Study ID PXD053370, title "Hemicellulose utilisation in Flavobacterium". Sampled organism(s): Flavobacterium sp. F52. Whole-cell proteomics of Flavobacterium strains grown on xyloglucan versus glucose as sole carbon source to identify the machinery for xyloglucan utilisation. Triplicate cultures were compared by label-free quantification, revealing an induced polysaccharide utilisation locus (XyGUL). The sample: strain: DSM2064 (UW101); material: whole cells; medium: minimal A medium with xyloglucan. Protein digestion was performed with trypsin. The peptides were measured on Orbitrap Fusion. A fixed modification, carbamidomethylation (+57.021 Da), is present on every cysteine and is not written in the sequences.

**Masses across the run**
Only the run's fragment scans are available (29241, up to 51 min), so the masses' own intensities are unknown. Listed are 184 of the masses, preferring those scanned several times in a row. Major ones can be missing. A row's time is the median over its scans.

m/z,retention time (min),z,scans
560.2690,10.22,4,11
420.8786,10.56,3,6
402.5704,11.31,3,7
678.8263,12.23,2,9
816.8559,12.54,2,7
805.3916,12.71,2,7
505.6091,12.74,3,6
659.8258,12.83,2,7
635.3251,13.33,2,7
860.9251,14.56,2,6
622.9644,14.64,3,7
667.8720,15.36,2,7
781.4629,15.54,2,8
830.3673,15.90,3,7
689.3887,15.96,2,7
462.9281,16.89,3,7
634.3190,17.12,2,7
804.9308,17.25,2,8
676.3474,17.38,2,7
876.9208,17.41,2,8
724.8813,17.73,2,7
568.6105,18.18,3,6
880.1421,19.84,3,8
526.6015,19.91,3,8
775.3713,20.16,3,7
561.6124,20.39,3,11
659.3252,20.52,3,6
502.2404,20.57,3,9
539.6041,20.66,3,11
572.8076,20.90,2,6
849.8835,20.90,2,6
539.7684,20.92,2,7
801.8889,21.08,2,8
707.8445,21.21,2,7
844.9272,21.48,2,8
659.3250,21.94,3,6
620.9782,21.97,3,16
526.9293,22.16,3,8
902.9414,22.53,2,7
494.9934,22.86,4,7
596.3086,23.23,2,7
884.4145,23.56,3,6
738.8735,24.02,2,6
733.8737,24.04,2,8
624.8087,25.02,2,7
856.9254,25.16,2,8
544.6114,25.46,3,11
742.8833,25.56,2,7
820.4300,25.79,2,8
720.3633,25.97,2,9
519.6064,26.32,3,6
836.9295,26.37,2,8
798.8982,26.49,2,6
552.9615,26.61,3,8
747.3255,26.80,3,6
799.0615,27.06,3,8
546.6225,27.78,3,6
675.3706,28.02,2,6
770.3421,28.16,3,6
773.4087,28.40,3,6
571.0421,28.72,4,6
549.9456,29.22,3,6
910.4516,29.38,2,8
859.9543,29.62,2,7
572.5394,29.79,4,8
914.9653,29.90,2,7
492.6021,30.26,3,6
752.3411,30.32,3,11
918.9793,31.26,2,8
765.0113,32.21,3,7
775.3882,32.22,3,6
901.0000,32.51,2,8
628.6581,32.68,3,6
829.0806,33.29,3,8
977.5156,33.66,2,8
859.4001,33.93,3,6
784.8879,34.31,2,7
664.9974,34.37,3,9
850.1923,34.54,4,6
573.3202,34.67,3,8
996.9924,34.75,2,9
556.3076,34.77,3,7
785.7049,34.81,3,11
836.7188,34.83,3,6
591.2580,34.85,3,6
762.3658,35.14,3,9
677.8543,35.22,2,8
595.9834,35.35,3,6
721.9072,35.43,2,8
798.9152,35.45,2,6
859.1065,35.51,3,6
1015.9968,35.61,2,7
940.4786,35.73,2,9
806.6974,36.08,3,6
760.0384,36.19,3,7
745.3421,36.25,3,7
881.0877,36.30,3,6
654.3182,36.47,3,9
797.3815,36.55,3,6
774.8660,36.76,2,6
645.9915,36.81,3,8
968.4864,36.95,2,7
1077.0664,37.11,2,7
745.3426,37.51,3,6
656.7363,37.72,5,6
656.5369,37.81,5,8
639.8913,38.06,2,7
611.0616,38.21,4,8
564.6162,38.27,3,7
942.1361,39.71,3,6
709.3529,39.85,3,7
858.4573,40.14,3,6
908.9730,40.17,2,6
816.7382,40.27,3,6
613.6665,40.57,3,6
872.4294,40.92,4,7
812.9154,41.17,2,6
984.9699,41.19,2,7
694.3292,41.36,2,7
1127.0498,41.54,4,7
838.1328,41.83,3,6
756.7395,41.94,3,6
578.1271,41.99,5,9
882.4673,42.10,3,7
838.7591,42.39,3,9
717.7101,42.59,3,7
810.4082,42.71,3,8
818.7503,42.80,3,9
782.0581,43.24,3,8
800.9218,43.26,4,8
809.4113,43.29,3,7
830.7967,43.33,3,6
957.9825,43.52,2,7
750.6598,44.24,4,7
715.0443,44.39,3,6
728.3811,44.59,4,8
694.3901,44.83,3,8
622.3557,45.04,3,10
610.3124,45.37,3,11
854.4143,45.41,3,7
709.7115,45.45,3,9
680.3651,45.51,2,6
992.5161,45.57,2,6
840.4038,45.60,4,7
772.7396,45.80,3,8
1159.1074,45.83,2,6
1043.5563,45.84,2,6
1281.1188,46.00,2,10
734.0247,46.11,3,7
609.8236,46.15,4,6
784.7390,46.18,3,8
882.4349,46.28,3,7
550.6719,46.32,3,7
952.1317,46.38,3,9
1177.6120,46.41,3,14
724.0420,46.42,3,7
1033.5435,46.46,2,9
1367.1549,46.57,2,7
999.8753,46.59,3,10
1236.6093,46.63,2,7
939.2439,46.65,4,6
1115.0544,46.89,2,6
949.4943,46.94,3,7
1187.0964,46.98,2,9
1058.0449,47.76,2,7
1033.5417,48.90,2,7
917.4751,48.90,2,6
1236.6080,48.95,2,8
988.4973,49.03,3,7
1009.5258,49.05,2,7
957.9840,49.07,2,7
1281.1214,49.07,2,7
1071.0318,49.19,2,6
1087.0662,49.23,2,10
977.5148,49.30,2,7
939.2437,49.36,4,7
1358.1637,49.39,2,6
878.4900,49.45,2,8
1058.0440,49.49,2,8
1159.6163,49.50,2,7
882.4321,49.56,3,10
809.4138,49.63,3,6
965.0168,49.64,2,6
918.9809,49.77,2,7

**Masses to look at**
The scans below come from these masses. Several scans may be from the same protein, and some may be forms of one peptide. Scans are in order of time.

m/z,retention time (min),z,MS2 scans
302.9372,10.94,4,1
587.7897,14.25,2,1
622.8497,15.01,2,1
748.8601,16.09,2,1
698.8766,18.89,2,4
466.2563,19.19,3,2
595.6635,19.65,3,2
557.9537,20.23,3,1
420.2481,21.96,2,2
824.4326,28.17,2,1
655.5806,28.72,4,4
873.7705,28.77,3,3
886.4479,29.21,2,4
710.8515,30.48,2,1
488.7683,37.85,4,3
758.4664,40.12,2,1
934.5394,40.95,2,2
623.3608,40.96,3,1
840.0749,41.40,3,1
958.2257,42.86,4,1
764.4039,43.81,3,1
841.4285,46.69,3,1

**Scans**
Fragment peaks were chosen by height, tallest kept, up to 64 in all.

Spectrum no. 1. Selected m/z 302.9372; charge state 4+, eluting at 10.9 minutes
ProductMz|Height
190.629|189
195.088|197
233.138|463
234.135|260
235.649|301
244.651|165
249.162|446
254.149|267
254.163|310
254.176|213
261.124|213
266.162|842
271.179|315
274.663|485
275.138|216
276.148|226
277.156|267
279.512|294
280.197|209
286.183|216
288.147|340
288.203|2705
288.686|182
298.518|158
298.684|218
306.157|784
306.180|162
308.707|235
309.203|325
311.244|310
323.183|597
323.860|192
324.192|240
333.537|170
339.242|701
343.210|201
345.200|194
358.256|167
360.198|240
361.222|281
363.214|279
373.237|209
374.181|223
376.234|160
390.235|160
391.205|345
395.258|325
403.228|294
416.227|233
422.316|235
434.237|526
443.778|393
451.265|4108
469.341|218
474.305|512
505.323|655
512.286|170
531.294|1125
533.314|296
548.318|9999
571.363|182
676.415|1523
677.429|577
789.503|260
First choice: GHKPIKPYLR
Posterior probability: 0.99
Peaks accounted for: 288.203 [y2 +LR]; 451.265 [y3 +Y]; 548.318 [y4 +P]; 274.663 [y4^2]; 676.415 [y5 +K]; 789.503 [y6 +I]; 395.258 [y6^2]; 443.778 [y7^2 +P]; 195.088 [b2 +GH]; 323.183 [b3 +K]; 533.314 [b5 +PI]; 271.179 [y2-NH3]; 434.237 [y3-NH3]; 531.294 [y4-NH3]; 306.157 [b3-NH3]; 505.323 [a5]; 298.684 [p-NH3^4]; 261.124 [internal PY]; 266.162 [internal HK]; 277.156 [internal YL]; 363.214 [internal HKP]

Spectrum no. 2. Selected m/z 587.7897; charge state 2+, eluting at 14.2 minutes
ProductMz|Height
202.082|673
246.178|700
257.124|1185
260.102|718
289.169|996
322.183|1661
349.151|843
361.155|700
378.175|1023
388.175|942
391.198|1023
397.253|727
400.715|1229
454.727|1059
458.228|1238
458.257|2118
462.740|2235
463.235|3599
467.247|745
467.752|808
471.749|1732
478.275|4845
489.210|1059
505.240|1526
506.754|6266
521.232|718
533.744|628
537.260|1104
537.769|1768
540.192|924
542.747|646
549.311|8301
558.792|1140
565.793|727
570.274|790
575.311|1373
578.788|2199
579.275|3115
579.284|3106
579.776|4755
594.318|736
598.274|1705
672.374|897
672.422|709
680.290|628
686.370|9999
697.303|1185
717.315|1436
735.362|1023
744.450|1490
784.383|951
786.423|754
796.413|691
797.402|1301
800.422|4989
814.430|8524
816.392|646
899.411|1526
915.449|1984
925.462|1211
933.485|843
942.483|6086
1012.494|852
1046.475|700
First choice: KFDPNDPDVK
Posterior probability: 0.90
Peaks accounted for: 246.178 [y2 +VK]; 458.257 [y4 +PD]; 784.383 [y7 +PND]; 899.411 [y8 +D]; 1046.475 [y9 +F]; 391.198 [b3 +KFD]; 717.315 [b6 +PND]; 578.788 [p-H2O^2]; 579.275 [p-NH3^2]

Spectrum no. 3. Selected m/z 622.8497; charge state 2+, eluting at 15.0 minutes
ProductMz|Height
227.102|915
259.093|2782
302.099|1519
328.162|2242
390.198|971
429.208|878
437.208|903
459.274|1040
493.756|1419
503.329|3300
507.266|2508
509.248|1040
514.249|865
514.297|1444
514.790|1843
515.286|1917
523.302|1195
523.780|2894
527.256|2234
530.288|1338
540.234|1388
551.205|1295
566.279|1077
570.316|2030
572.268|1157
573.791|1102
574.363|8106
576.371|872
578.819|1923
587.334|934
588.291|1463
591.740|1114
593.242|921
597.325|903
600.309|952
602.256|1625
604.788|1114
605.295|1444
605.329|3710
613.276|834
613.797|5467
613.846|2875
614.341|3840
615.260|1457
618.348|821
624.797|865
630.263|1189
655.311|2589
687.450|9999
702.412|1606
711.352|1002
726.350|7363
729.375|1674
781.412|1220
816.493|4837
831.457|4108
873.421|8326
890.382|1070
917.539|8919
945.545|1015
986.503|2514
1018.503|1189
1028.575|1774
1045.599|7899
First choice: AQQTEIASLKR
Posterior probability: 0.80
Runners-up: AQQTEIASLRK, probability 0.10
Fragments explained for the first candidate: 503.329 [y4]; 574.363 [y5 +A]; 687.450 [y6 +I]; 816.493 [y7 +E]; 917.539 [y8 +T]; 459.274 [y8^2]; 1045.599 [y9 +Q]; 523.302 [y9^2]; 587.334 [y10^2 +Q]; 328.162 [b3 +AQQ]; 429.208 [b4 +T]; 1028.575 [y9-NH3]; 514.297 [y9-H2O^2]; 514.790 [y9-NH3^2]; 578.819 [y10-NH3^2]; 540.234 [b5-H2O]; 613.846 [p-H2O^2]; 614.341 [p-NH3^2]
Likely interfering peptide: EEIFAQHGDAK (2+), giving 259.093 [b2]; 390.198 [y4]; 527.256 [y5]; 655.311 [y6]; 726.350 [y7]; 873.421 [y8]; 986.503 [y9]

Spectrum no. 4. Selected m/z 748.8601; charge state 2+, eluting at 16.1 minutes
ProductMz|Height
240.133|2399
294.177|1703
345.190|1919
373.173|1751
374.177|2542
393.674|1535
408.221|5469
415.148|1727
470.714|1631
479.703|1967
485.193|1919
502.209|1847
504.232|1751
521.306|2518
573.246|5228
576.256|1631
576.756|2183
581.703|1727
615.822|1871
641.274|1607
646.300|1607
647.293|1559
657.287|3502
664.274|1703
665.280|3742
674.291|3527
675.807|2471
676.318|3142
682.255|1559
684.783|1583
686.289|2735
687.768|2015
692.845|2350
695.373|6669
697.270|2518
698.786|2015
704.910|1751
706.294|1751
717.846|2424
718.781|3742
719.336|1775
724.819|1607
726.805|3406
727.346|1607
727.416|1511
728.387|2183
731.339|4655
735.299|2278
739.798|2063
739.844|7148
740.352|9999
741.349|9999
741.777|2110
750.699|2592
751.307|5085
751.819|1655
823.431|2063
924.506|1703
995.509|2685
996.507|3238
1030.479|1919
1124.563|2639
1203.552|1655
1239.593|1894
First choice: KEDEATQSSINFK
Posterior probability: 0.99
Peaks accounted for: 294.177 [y2 +FK]; 408.221 [y3 +N]; 521.306 [y4 +I]; 695.373 [y6 +SS]; 823.431 [y7 +Q]; 995.509 [y9 +AT]; 1124.563 [y10 +E]; 1239.593 [y11 +D]; 373.173 [b3 +KED]; 502.209 [b4 +E]; 573.246 [b5 +A]; 674.291 [b6 +T]; 1203.552 [b11]; 675.807 [b12^2 +F]; 240.133 [b2-H2O]; 485.193 [b4-NH3]; 479.703 [b9-H2O^2]; 646.300 [a6]; 739.844 [p-H2O^2]; 740.352 [p-NH3^2]; 996.507 [y9 M+1]

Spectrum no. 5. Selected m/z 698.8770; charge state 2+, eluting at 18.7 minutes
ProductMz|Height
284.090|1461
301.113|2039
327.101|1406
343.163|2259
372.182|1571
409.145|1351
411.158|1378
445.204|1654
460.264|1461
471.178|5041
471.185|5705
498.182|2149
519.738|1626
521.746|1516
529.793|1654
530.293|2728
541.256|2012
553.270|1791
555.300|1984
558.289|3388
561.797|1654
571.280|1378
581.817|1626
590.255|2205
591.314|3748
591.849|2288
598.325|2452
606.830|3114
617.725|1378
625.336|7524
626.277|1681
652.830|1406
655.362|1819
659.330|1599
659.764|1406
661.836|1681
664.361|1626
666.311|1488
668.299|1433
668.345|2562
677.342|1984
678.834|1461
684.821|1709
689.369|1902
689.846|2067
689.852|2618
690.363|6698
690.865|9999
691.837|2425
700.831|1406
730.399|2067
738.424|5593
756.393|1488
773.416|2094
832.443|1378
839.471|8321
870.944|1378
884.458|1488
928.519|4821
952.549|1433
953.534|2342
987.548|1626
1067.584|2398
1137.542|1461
First choice: SKNDITLAEIHR
Posterior probability: 0.99
Peaks accounted for: 625.336 [y5]; 738.424 [y6 +L]; 839.471 [y7 +T]; 952.549 [y8 +I]; 1067.584 [y9 +D]; 591.314 [y10^2 +N]; 655.362 [y11^2 +K]; 445.204 [b4]; 558.289 [b5 +I]; 659.330 [b6 +T]; 541.256 [b5-NH3]; 530.293 [a5]; 690.363 [p-NH3^2]; 343.163 [internal NDI]; 690.865 [p-NH3^2 M+1]

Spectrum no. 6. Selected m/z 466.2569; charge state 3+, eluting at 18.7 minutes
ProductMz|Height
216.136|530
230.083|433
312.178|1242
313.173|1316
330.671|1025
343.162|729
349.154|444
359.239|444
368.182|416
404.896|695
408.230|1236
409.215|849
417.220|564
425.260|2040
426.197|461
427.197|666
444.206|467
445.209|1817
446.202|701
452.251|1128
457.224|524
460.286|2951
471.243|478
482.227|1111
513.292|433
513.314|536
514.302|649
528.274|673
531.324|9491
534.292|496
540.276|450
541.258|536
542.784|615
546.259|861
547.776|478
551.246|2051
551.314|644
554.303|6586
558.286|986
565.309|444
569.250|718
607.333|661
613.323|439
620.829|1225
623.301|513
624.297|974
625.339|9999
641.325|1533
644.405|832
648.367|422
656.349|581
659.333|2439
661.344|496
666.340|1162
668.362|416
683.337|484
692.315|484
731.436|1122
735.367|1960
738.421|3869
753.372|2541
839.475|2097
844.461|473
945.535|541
Same neutral mass as scan 5, in a different charge state and at about the same time. Recurring here: scan 5's b4, b5, b6, y5, y6 and y7.
First choice: SKNDITLAEIHR
Posterior probability: 0.99
Peaks accounted for: 312.178 [y2 +HR]; 425.260 [y3 +I]; 554.303 [y4 +E]; 625.339 [y5 +A]; 313.173 [y5^2]; 738.421 [y6 +L]; 839.475 [y7 +T]; 534.292 [y9^2 +DI]; 216.136 [b2 +SK]; 445.209 [b4 +ND]; 558.286 [b5 +I]; 659.333 [b6 +T]; 408.230 [y3-NH3]; 607.333 [y5-H2O]; 427.197 [b4-H2O]; 540.276 [b5-H2O]; 541.258 [b5-NH3]; 641.325 [b6-H2O]; 343.162 [internal NDI]; 444.206 [internal NDIT]

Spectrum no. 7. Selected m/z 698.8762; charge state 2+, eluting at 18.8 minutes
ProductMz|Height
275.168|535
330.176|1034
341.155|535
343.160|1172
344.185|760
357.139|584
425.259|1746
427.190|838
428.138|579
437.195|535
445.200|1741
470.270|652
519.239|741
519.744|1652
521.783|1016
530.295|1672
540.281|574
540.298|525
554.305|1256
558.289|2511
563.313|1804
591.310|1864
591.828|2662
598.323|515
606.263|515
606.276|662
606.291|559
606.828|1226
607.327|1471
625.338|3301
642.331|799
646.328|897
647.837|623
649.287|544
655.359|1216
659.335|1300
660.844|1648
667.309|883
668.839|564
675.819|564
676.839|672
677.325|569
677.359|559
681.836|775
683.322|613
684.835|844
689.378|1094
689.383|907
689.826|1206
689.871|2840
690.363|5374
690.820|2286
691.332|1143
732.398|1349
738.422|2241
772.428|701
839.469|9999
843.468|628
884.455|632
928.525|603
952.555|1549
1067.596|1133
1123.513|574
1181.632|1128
The same precursor as scan 5 and at about the same time. The peaks in common include scan 5's b6, y5, y6, y7, y8, y9, y10^2 and y11^2.
First choice: SKNDITLAEIHR
Posterior probability: 0.99
Peaks accounted for: 425.259 [y3 +IHR]; 554.305 [y4 +E]; 625.338 [y5 +A]; 738.422 [y6 +L]; 839.469 [y7 +T]; 952.555 [y8 +I]; 1067.596 [y9 +D]; 1181.632 [y10 +N]; 591.310 [y10^2]; 655.359 [y11^2 +K]; 330.176 [b3 +SKN]; 445.200 [b4 +D]; 558.289 [b5 +I]; 659.335 [b6 +T]; 772.428 [b7 +L]; 843.468 [b8 +A]; 607.327 [y5-H2O]; 427.190 [b4-H2O]; 540.281 [b5-H2O]; 530.295 [a5]; 689.871 [p-H2O^2]; 690.363 [p-NH3^2]; 343.160 [internal NDI]

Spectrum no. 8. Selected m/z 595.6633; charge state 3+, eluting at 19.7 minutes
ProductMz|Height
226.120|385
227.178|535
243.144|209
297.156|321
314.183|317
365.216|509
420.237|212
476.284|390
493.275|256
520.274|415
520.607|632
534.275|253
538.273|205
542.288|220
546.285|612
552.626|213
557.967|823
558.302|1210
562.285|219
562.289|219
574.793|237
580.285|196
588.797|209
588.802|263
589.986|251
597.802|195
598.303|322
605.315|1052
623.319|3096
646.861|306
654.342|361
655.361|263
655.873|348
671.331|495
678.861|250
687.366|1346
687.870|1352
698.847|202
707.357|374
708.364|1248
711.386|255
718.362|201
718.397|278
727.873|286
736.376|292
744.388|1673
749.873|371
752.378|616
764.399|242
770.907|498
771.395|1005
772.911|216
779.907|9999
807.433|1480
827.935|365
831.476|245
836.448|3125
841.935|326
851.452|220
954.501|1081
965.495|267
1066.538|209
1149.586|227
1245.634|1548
First choice: IIANKPGHFVNTQFAK
Posterior probability: 0.99
Peaks accounted for: 365.216 [y3 +FAK]; 493.275 [y4 +Q]; 708.364 [y6 +NT]; 807.433 [y7 +V]; 954.501 [y8 +F]; 546.285 [y9^2 +H]; 574.793 [y10^2 +G]; 1245.634 [y11 +P]; 623.319 [y11^2]; 687.366 [y12^2 +K]; 744.388 [y13^2 +N]; 779.907 [y14^2 +A]; 520.274 [y14^3]; 836.448 [y15^2 +I]; 557.967 [y15^3]; 831.476 [b8]; 646.861 [b12^2]; 678.861 [y12-NH3^2]; 770.907 [y14-H2O^2]; 771.395 [y14-NH3^2]; 827.935 [y15-NH3^2]; 589.986 [p-NH3^3]; 243.144 [internal NK]; 314.183 [internal ANK]; 420.237 [internal KPGH]; 538.273 [internal PGHFV]; 520.607 [y14^3 M+1]; 558.302 [y15^3 M+1]; 687.870 [y12^2 M+1]

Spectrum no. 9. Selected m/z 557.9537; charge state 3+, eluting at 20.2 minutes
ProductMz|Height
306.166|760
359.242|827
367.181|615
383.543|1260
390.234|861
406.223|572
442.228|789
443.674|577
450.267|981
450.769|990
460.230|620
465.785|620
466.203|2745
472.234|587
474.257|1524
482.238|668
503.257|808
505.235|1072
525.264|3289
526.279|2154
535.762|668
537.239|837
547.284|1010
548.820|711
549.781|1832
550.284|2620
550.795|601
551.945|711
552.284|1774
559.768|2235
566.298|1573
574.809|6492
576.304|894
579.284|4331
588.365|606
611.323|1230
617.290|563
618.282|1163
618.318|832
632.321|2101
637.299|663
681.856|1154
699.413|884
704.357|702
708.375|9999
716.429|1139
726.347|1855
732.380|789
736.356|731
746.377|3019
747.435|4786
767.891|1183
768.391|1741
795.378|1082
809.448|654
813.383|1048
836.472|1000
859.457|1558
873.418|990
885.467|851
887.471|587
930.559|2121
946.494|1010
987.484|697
First choice: HAGAELFSLKDNQNK
Posterior probability: 0.99
Peaks accounted for: 503.257 [y4]; 618.282 [y5 +D]; 746.377 [y6 +K]; 859.457 [y7 +L]; 946.494 [y8 +S]; 547.284 [y9^2 +F]; 732.380 [y13^2]; 767.891 [y14^2 +A]; 466.203 [b5]; 579.284 [b6 +L]; 726.347 [b7 +F]; 813.383 [b8 +S]; 795.378 [b8-H2O]; 576.304 [b11-H2O^2]; 551.945 [p-H2O^3]; 552.284 [p-NH3^3]; 768.391 [y14^2 M+1]

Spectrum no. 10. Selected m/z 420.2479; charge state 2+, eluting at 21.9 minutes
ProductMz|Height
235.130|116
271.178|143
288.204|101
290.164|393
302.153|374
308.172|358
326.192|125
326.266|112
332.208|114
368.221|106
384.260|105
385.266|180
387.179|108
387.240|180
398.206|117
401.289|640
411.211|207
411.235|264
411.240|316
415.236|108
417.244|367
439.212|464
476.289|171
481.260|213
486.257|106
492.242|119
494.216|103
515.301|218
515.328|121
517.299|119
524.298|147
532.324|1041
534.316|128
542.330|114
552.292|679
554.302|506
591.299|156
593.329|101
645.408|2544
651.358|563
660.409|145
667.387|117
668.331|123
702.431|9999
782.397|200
First choice: HGLMLIR
Posterior probability: 0.99
Peaks accounted for: 288.204 [y2 +IR]; 401.289 [y3 +L]; 532.324 [y4 +M]; 645.408 [y5 +L]; 702.431 [y6 +G]; 308.172 [b3 +HGL]; 439.212 [b4 +M]; 552.292 [b5 +L]; 271.178 [y2-NH3]; 384.260 [y3-NH3]; 515.301 [y4-NH3]; 290.164 [b3-H2O]; 524.298 [a5]; 411.240 [p-H2O^2]; 302.153 [internal GLM]; 415.236 [internal GLML]

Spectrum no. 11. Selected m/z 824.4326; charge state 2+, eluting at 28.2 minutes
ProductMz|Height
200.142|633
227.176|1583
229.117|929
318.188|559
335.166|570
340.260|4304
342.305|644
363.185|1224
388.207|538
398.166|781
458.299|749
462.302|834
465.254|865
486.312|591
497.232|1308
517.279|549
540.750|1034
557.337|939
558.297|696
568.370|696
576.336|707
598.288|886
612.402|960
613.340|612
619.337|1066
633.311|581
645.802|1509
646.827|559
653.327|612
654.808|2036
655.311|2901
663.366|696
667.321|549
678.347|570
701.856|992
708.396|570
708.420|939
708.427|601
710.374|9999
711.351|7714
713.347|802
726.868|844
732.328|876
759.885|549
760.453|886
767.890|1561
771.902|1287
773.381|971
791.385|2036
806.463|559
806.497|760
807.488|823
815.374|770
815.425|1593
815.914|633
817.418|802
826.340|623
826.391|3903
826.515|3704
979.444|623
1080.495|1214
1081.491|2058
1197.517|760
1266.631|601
First choice: LILIDTGMGDKQSEK
Posterior probability: 0.99
Peaks accounted for: 363.185 [y3 +SEK]; 619.337 [y5 +KQ]; 791.385 [y7 +GD]; 979.444 [y9 +GM]; 1080.495 [y10 +T]; 540.750 [y10^2]; 654.808 [y12^2 +ID]; 711.351 [y13^2 +L]; 767.890 [y14^2 +I]; 227.176 [b2 +LI]; 340.260 [b3 +L]; 568.370 [b5 +ID]; 773.381 [y7-H2O]; 645.802 [y12-H2O^2]; 708.427 [b7-H2O]; 678.347 [b13-NH3^2]; 815.425 [p-H2O^2]; 815.914 [p-NH3^2]; 655.311 [y12^2 M+1]

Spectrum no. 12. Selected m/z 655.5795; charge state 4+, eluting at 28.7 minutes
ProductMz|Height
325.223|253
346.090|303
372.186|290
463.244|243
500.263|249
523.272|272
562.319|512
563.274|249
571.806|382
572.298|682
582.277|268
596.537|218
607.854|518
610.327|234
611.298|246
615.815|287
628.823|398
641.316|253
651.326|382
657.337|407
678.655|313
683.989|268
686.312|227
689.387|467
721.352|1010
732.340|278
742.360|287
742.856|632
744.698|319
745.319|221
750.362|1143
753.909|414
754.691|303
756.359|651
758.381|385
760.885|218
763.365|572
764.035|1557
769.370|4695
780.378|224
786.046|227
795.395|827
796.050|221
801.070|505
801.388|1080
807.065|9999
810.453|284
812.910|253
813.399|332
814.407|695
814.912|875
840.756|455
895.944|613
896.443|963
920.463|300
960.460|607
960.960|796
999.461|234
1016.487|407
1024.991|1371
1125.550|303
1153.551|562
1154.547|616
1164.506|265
First choice: TVIGSIEEYKQDNPHLTDRFEK
Posterior probability: 0.99
Peaks accounted for: 795.395 [y6]; 523.272 [y8^2 +HL]; 628.823 [y10^2 +NP]; 750.362 [y12^2 +QD]; 814.407 [y13^2 +K]; 895.944 [y14^2 +Y]; 960.460 [y15^2 +E]; 1024.991 [y16^2 +E]; 721.352 [y17^3 +I]; 1153.551 [y19^2 +GS]; 769.370 [y19^3]; 807.065 [y20^3 +I]; 615.815 [b11-H2O^2]; 651.326 [p-NH3^4]; 372.186 [internal KQD]; 814.912 [y13^2 M+1]; 896.443 [y14^2 M+1]; 960.960 [y15^2 M+1]

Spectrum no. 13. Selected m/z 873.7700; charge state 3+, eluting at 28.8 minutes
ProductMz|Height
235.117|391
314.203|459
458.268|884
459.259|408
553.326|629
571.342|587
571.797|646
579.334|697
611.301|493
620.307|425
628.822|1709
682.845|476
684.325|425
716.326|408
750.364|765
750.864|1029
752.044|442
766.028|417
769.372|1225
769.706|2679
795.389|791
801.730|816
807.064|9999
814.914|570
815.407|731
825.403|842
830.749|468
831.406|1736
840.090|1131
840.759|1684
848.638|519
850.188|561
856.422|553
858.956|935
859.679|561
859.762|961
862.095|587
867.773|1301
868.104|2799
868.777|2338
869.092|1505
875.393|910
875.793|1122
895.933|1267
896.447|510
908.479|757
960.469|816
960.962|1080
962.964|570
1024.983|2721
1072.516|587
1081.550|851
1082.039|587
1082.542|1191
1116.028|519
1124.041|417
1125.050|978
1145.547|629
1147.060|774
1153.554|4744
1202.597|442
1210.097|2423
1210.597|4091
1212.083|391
The same neutral mass as scan 12, in a different charge state and at about the same time. The peaks in common include scan 12's y10^2, y12^2, y14^2, y15^2, y16^2, y19^2, y19^3 and y20^3.
First choice: TVIGSIEEYKQDNPHLTDRFEK
Posterior probability: 0.99
Peaks accounted for: 579.334 [y4]; 795.389 [y6 +TD]; 908.479 [y7 +L]; 571.797 [y9^2 +PH]; 628.822 [y10^2 +N]; 750.364 [y12^2 +QD]; 895.933 [y14^2 +YK]; 960.469 [y15^2 +E]; 1024.983 [y16^2 +E]; 1081.550 [y17^2 +I]; 1125.050 [y18^2 +S]; 1153.554 [y19^2 +G]; 769.372 [y19^3]; 1210.097 [y20^2 +I]; 807.064 [y20^3]; 840.090 [y21^3 +V]; 314.203 [b3 +TVI]; 458.268 [b5 +GS]; 571.342 [b6 +I]; 856.422 [b15^2]; 620.307 [y10-NH3^2]; 1072.516 [y17-H2O^2]; 1116.028 [y18-H2O^2]; 553.326 [b6-H2O]; 867.773 [p-H2O^3]; 868.104 [p-NH3^3]; 750.864 [y12^2 M+1]; 769.706 [y19^3 M+1]; 1210.597 [y20^2 M+1]

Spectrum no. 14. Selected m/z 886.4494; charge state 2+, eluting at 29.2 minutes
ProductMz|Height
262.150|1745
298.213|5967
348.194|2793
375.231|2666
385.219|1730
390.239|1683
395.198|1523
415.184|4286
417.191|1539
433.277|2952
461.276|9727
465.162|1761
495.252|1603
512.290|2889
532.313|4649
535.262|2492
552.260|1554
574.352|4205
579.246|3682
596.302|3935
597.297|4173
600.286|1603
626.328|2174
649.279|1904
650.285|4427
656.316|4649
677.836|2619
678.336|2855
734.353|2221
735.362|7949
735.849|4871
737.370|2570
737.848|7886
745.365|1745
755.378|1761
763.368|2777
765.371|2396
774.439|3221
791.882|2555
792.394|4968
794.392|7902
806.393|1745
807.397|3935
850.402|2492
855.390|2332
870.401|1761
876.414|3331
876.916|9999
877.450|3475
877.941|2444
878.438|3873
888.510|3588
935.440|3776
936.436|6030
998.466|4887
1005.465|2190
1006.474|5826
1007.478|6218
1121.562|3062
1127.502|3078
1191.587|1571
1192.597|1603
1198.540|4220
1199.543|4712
First choice: ALLYLAEQDENHISR
Posterior probability: 0.99
Peaks accounted for: 262.150 [y2 +SR]; 375.231 [y3 +I]; 512.290 [y4 +H]; 626.328 [y5 +N]; 755.378 [y6 +E]; 870.401 [y7 +D]; 998.466 [y8 +Q]; 1127.502 [y9 +E]; 1198.540 [y10 +A]; 656.316 [y11^2 +L]; 737.848 [y12^2 +Y]; 794.392 [y13^2 +L]; 298.213 [b3 +ALL]; 461.276 [b4 +Y]; 574.352 [b5 +L]; 774.439 [b7 +AE]; 737.370 [y6-H2O]; 433.277 [a4]; 877.450 [p-H2O^2]; 877.941 [p-NH3^2]; 390.239 [internal LLY]; 878.438 [p-NH3^2 M+1]; 1199.543 [y10 M+1]

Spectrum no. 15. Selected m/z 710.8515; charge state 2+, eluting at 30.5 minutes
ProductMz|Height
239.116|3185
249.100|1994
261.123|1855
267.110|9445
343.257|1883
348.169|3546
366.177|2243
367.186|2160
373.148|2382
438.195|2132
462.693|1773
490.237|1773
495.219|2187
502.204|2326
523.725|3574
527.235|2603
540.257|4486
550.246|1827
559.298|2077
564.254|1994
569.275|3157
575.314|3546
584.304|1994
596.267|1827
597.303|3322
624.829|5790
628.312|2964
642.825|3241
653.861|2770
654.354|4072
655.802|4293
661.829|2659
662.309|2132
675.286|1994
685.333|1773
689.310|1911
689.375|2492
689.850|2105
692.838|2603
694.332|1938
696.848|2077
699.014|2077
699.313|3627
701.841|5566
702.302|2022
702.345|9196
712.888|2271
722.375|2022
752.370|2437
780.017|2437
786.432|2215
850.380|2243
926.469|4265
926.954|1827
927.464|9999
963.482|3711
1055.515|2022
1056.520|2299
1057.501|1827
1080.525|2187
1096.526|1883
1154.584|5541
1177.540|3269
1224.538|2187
First choice: HEVEGFFGTELR
Posterior probability: 0.90
Peaks accounted for: 575.314 [y5]; 722.375 [y6 +F]; 926.469 [y8 +GF]; 1055.515 [y9 +E]; 1154.584 [y10 +V]; 267.110 [b2 +HE]; 366.177 [b3 +V]; 495.219 [b4 +E]; 699.313 [b6 +GF]; 249.100 [b2-H2O]; 348.169 [b3-H2O]; 239.116 [a2]; 701.841 [p-H2O^2]; 702.345 [p-H2O^2 M+1]; 1056.520 [y9 M+1]

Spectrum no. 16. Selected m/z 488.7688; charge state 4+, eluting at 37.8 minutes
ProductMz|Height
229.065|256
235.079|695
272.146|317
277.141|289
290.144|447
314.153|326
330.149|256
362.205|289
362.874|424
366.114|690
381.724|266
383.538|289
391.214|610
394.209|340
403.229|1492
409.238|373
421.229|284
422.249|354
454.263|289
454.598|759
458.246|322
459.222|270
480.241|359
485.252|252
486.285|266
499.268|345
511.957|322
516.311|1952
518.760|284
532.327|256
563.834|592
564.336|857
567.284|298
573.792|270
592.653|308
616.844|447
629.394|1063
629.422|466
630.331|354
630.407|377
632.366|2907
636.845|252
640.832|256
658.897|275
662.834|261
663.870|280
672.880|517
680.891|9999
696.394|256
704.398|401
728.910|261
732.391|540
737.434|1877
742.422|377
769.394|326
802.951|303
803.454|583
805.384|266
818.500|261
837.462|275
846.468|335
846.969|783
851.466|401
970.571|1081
First choice: IM(ox)SMLPHRPPFLLIDR
Posterior probability: 0.90
Runners-up: IMSM(ox)LPHRPPFLLIDR, probability 0.05
Fragments explained for the first candidate: 290.144 [y2 +DR]; 403.229 [y3 +I]; 516.311 [y4 +L]; 629.394 [y5 +L]; 970.571 [y8 +PPF]; 563.834 [y9^2 +R]; 632.366 [y10^2 +H]; 680.891 [y11^2 +P]; 454.263 [y11^3]; 737.434 [y12^2 +L]; 802.951 [y13^2 +M]; 846.468 [y14^2 +S]; 837.462 [y14-H2O^2]; 330.149 [b3-H2O]; 366.114 [internal M(ox)SM]; 732.391 [internal PHRPPF]; 803.454 [y13^2 M+1]

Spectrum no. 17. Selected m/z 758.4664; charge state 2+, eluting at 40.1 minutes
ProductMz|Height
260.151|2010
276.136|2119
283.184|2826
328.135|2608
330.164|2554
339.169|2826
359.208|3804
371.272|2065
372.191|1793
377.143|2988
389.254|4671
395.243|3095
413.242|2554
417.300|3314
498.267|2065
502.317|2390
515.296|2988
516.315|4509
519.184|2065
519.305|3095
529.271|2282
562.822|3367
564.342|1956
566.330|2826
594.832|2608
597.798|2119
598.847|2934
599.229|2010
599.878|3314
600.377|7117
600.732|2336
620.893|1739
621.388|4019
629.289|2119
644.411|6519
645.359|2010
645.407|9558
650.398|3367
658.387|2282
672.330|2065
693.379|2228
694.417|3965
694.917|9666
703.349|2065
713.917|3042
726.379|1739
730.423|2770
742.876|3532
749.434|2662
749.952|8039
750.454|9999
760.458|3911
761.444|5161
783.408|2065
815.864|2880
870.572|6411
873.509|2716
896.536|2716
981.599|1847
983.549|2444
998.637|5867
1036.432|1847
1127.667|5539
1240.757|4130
First choice: KFLEQILLDLKR
Posterior probability: 0.99
Peaks accounted for: 644.411 [y5]; 870.572 [y7 +IL]; 998.637 [y8 +Q]; 1127.667 [y9 +E]; 564.342 [y9^2]; 1240.757 [y10 +L]; 620.893 [y10^2]; 694.417 [y11^2 +F]; 389.254 [b3 +KFL]; 981.599 [y8-NH3]; 598.847 [b10-NH3^2]; 749.952 [p-NH3^2]; 750.454 [p-NH3^2 M+1]

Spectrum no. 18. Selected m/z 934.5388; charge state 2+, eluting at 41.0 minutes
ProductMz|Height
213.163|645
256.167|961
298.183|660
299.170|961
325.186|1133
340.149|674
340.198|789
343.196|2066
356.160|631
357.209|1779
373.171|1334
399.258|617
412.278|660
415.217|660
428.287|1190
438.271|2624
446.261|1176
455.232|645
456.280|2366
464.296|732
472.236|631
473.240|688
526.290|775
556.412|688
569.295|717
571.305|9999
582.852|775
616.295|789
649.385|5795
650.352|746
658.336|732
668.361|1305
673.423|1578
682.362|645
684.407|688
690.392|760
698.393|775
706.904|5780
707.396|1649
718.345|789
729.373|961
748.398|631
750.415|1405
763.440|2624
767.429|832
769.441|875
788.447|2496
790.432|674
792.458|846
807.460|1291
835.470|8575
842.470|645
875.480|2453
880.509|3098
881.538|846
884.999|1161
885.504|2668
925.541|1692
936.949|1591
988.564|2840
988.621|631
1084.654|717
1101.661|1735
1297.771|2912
First choice: VVGSIDPVLLSDVKDAIK
Posterior probability: 0.99
Peaks accounted for: 446.261 [y4]; 673.423 [y6 +VK]; 788.447 [y7 +D]; 875.480 [y8 +S]; 988.564 [y9 +L]; 1101.661 [y10 +L]; 1297.771 [y12 +PV]; 649.385 [y12^2]; 706.904 [y13^2 +D]; 763.440 [y14^2 +I]; 835.470 [y16^2 +GS]; 884.999 [y17^2 +V]; 256.167 [b3 +VVG]; 343.196 [b4 +S]; 456.280 [b5 +I]; 571.305 [b6 +D]; 668.361 [b7 +P]; 767.429 [b8 +V]; 880.509 [b9 +L]; 698.393 [y13-NH3^2]; 325.186 [b4-H2O]; 438.271 [b5-H2O]; 650.352 [b7-H2O]; 428.287 [a5]; 925.541 [p-H2O^2]; 357.209 [internal VGSI]; 373.171 [internal GSID]; 415.217 [internal LSDV]

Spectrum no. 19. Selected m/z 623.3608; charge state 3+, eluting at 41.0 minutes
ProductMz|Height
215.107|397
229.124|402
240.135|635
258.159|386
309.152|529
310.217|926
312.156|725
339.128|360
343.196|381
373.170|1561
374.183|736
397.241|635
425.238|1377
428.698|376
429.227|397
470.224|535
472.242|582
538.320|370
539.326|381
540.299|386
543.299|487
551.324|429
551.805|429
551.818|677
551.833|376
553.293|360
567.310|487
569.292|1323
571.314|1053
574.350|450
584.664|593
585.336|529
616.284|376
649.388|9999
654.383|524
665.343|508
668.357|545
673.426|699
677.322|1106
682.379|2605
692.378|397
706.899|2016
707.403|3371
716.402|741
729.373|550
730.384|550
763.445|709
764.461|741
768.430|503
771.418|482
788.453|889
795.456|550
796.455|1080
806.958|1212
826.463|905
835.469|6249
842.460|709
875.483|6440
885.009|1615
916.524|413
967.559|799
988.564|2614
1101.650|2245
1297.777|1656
The same neutral mass as scan 18, in a different charge state and at about the same time. The peaks in common include that scan's y9, y10, y12, y12^2, y13^2, y14^2, y16^2 and y17^2.
First choice: VVGSIDPVLLSDVKDAIK
Posterior probability: 0.99
Peaks accounted for: 574.350 [y5]; 673.426 [y6 +V]; 788.453 [y7 +D]; 875.483 [y8 +S]; 988.564 [y9 +L]; 1101.650 [y10 +L]; 551.324 [y10^2]; 1297.777 [y12 +PV]; 649.388 [y12^2]; 706.899 [y13^2 +D]; 763.445 [y14^2 +I]; 806.958 [y15^2 +S]; 835.469 [y16^2 +G]; 885.009 [y17^2 +V]; 343.196 [b4]; 571.314 [b6 +ID]; 668.357 [b7 +P]; 429.227 [y4-NH3]; 771.418 [y7-NH3]; 826.463 [y16-H2O^2]; 553.293 [b6-H2O]; 312.156 [internal DPV]; 373.170 [internal GSID]; 425.238 [internal IDPV]; 707.403 [y13^2 M+1]

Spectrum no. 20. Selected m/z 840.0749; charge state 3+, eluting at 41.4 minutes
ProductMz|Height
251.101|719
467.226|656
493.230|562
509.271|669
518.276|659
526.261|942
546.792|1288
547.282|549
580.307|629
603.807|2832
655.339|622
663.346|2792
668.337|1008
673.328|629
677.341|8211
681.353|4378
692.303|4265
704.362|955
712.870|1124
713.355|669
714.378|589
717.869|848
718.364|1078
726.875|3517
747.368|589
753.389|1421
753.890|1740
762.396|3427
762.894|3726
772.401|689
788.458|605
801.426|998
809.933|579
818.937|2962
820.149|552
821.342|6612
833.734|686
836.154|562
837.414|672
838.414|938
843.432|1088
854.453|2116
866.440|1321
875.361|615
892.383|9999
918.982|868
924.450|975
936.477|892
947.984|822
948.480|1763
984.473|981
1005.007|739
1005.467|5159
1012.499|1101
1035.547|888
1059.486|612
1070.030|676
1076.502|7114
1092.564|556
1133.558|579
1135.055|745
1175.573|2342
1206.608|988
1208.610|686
First choice: unidentified

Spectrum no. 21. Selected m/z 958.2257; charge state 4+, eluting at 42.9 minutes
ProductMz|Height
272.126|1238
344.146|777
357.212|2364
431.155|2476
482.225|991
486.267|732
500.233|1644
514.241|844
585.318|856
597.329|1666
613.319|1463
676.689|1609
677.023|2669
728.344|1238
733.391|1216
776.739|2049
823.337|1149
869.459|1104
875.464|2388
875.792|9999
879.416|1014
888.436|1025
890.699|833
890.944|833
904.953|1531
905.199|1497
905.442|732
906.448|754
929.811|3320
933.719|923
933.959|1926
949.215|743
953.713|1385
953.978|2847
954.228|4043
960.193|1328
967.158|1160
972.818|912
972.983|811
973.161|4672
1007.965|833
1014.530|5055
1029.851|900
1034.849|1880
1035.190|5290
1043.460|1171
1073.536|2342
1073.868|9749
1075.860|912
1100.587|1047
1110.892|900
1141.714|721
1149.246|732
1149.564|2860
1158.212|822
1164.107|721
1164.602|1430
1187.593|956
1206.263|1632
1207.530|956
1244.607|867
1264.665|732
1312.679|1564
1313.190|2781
First choice: VDGLDLDWEYPSIEGLPGHLYQAADKPNFTELVK
Posterior probability: 0.90
Peaks accounted for: 1014.530 [y18^2]; 676.689 [y18^3]; 733.391 [y20^3 +GL]; 1164.107 [y21^2 +E]; 1312.679 [y24^2 +PSI]; 875.464 [y24^3]; 929.811 [y25^3 +Y]; 972.818 [y26^3 +E]; 1034.849 [y27^3 +W]; 1110.892 [y29^3 +LD]; 1149.246 [y30^3 +D]; 272.126 [b3 +VDG]; 500.233 [b5 +LD]; 613.319 [b6 +L]; 728.344 [b7 +D]; 1043.460 [b9 +WE]; 482.225 [b5-H2O]; 953.713 [p-H2O^4]; 953.978 [p-NH3^4]; 344.146 [internal DLD]; 431.155 [internal DWE]; 677.023 [y18^3 M+1]; 954.228 [p-NH3^4 M+1]; 1035.190 [y27^3 M+1]; 1164.602 [y21^2 M+1]; 1313.190 [y24^2 M+1]

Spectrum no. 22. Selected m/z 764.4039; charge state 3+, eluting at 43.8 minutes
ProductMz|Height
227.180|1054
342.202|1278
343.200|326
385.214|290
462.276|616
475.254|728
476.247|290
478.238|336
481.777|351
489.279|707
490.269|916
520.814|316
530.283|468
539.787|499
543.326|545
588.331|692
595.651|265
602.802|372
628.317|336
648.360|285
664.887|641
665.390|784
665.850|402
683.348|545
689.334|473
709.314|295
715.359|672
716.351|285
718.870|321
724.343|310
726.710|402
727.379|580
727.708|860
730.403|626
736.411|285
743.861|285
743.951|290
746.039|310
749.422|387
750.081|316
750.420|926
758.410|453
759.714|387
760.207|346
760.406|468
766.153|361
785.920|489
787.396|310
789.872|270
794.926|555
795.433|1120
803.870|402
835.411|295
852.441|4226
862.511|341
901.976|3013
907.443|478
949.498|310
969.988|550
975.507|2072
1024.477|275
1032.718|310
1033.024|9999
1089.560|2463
First choice: ILDFVDEMRPNVIFLENVK
Posterior probability: 0.99
Peaks accounted for: 749.422 [y6]; 862.511 [y7 +I]; 664.887 [y11^2]; 730.403 [y12^2 +M]; 794.926 [y13^2 +E]; 852.441 [y14^2 +D]; 975.507 [y16^2 +FV]; 1033.024 [y17^2 +D]; 1089.560 [y18^2 +L]; 726.710 [y18^3]; 227.180 [b2 +IL]; 342.202 [b3 +D]; 588.331 [b5 +FV]; 715.359 [b12^2]; 901.976 [b15^2 +IFL]; 343.200 [y3-NH3]; 785.920 [y13-H2O^2]; 758.410 [p-H2O^3]; 475.254 [internal LDFV]; 665.390 [y11^2 M+1]

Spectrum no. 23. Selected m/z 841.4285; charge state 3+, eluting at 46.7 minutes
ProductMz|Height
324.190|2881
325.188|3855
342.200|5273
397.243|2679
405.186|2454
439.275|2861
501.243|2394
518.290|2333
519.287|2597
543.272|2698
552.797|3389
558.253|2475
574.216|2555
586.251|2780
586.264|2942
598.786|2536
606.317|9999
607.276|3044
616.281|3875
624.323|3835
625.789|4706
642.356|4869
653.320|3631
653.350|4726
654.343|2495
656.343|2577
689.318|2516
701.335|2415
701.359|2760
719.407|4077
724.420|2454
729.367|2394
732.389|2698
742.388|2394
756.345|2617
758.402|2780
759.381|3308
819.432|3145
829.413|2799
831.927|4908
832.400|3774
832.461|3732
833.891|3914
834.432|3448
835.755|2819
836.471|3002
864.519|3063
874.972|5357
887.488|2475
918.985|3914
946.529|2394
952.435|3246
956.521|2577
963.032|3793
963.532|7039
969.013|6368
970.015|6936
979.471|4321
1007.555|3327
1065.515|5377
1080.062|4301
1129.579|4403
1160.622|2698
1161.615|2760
First choice: YTTGYTSLFNTIGFVVETHMLK
Posterior probability: 0.60
Runners-up: anything else, probability 0.40
Peaks accounted for: 956.521 [y8]; 1160.622 [y10 +GF]; 874.972 [y15^2]; 969.013 [y17^2 +TS]; 1129.579 [y20^2 +TGY]; 586.251 [b5]; 558.253 [a5]; 835.755 [p-NH3^3]; 1161.615 [y10 M+1]

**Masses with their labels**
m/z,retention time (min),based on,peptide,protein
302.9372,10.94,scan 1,GHKPIKPYLR,-
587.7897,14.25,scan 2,KFDPNDPDVK,-
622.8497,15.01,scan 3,AQQTEIASLKR (uncertain),-
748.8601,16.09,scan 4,KEDEATQSSINFK,-
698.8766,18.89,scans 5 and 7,SKNDITLAEIHR,"Transcriptional regulator, BadM/Rrf2 family (A0A444W118)"
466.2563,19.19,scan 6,SKNDITLAEIHR,"Transcriptional regulator, BadM/Rrf2 family (A0A444W118)"
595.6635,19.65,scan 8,IIANKPGHFVNTQFAK,lpxC
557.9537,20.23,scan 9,HAGAELFSLKDNQNK,-
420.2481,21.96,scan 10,HGLMLIR,"Transcriptional regulator, BadM/Rrf2 family (A0A444W118)"
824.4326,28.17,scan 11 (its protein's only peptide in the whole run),LILIDTGMGDKQSEK,ytnP (rests on one peptide)
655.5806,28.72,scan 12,TVIGSIEEYKQDNPHLTDRFEK,-
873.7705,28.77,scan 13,TVIGSIEEYKQDNPHLTDRFEK,-
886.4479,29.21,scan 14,ALLYLAEQDENHISR,"Transcriptional regulator, BadM/Rrf2 family (A0A444W118)"
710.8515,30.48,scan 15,HEVEGFFGTELR,-
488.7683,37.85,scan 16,IM(ox)SMLPHRPPFLLIDR (site uncertain),lpxC
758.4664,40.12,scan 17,KFLEQILLDLKR,"Transcriptional regulator, BadM/Rrf2 family (A0A444W118)"
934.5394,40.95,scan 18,VVGSIDPVLLSDVKDAIK,-
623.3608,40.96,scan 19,VVGSIDPVLLSDVKDAIK,-
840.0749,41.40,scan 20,not assigned,-
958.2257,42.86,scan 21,VDGLDLDWEYPSIEGLPGHLYQAADKPNFTELVK,-
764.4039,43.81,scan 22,ILDFVDEMRPNVIFLENVK,-
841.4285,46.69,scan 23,YTTGYTSLFNTIGFVVETHMLK (uncertain),"Zinc carboxypeptidase (A0AAC9CWA4), if the peptide is right"

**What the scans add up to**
- Scans 5, 6, 7, 10, 14 and 17: 4 peptides of Transcriptional regulator, BadM/Rrf2 family (NU08_1254, A0A444W118, Flavobacterium anhuiense). These scans cover residues 12-26, 39-50, 69-80 and 113-119 of its 137 residues.
- Scans 8 and 16: 2 peptides of Multifunctional fusion protein (lpxC, A0AAC9D2R4, Flavobacterium anhuiense). These scans cover residues 283-298 and 328-343 of its 465 residues.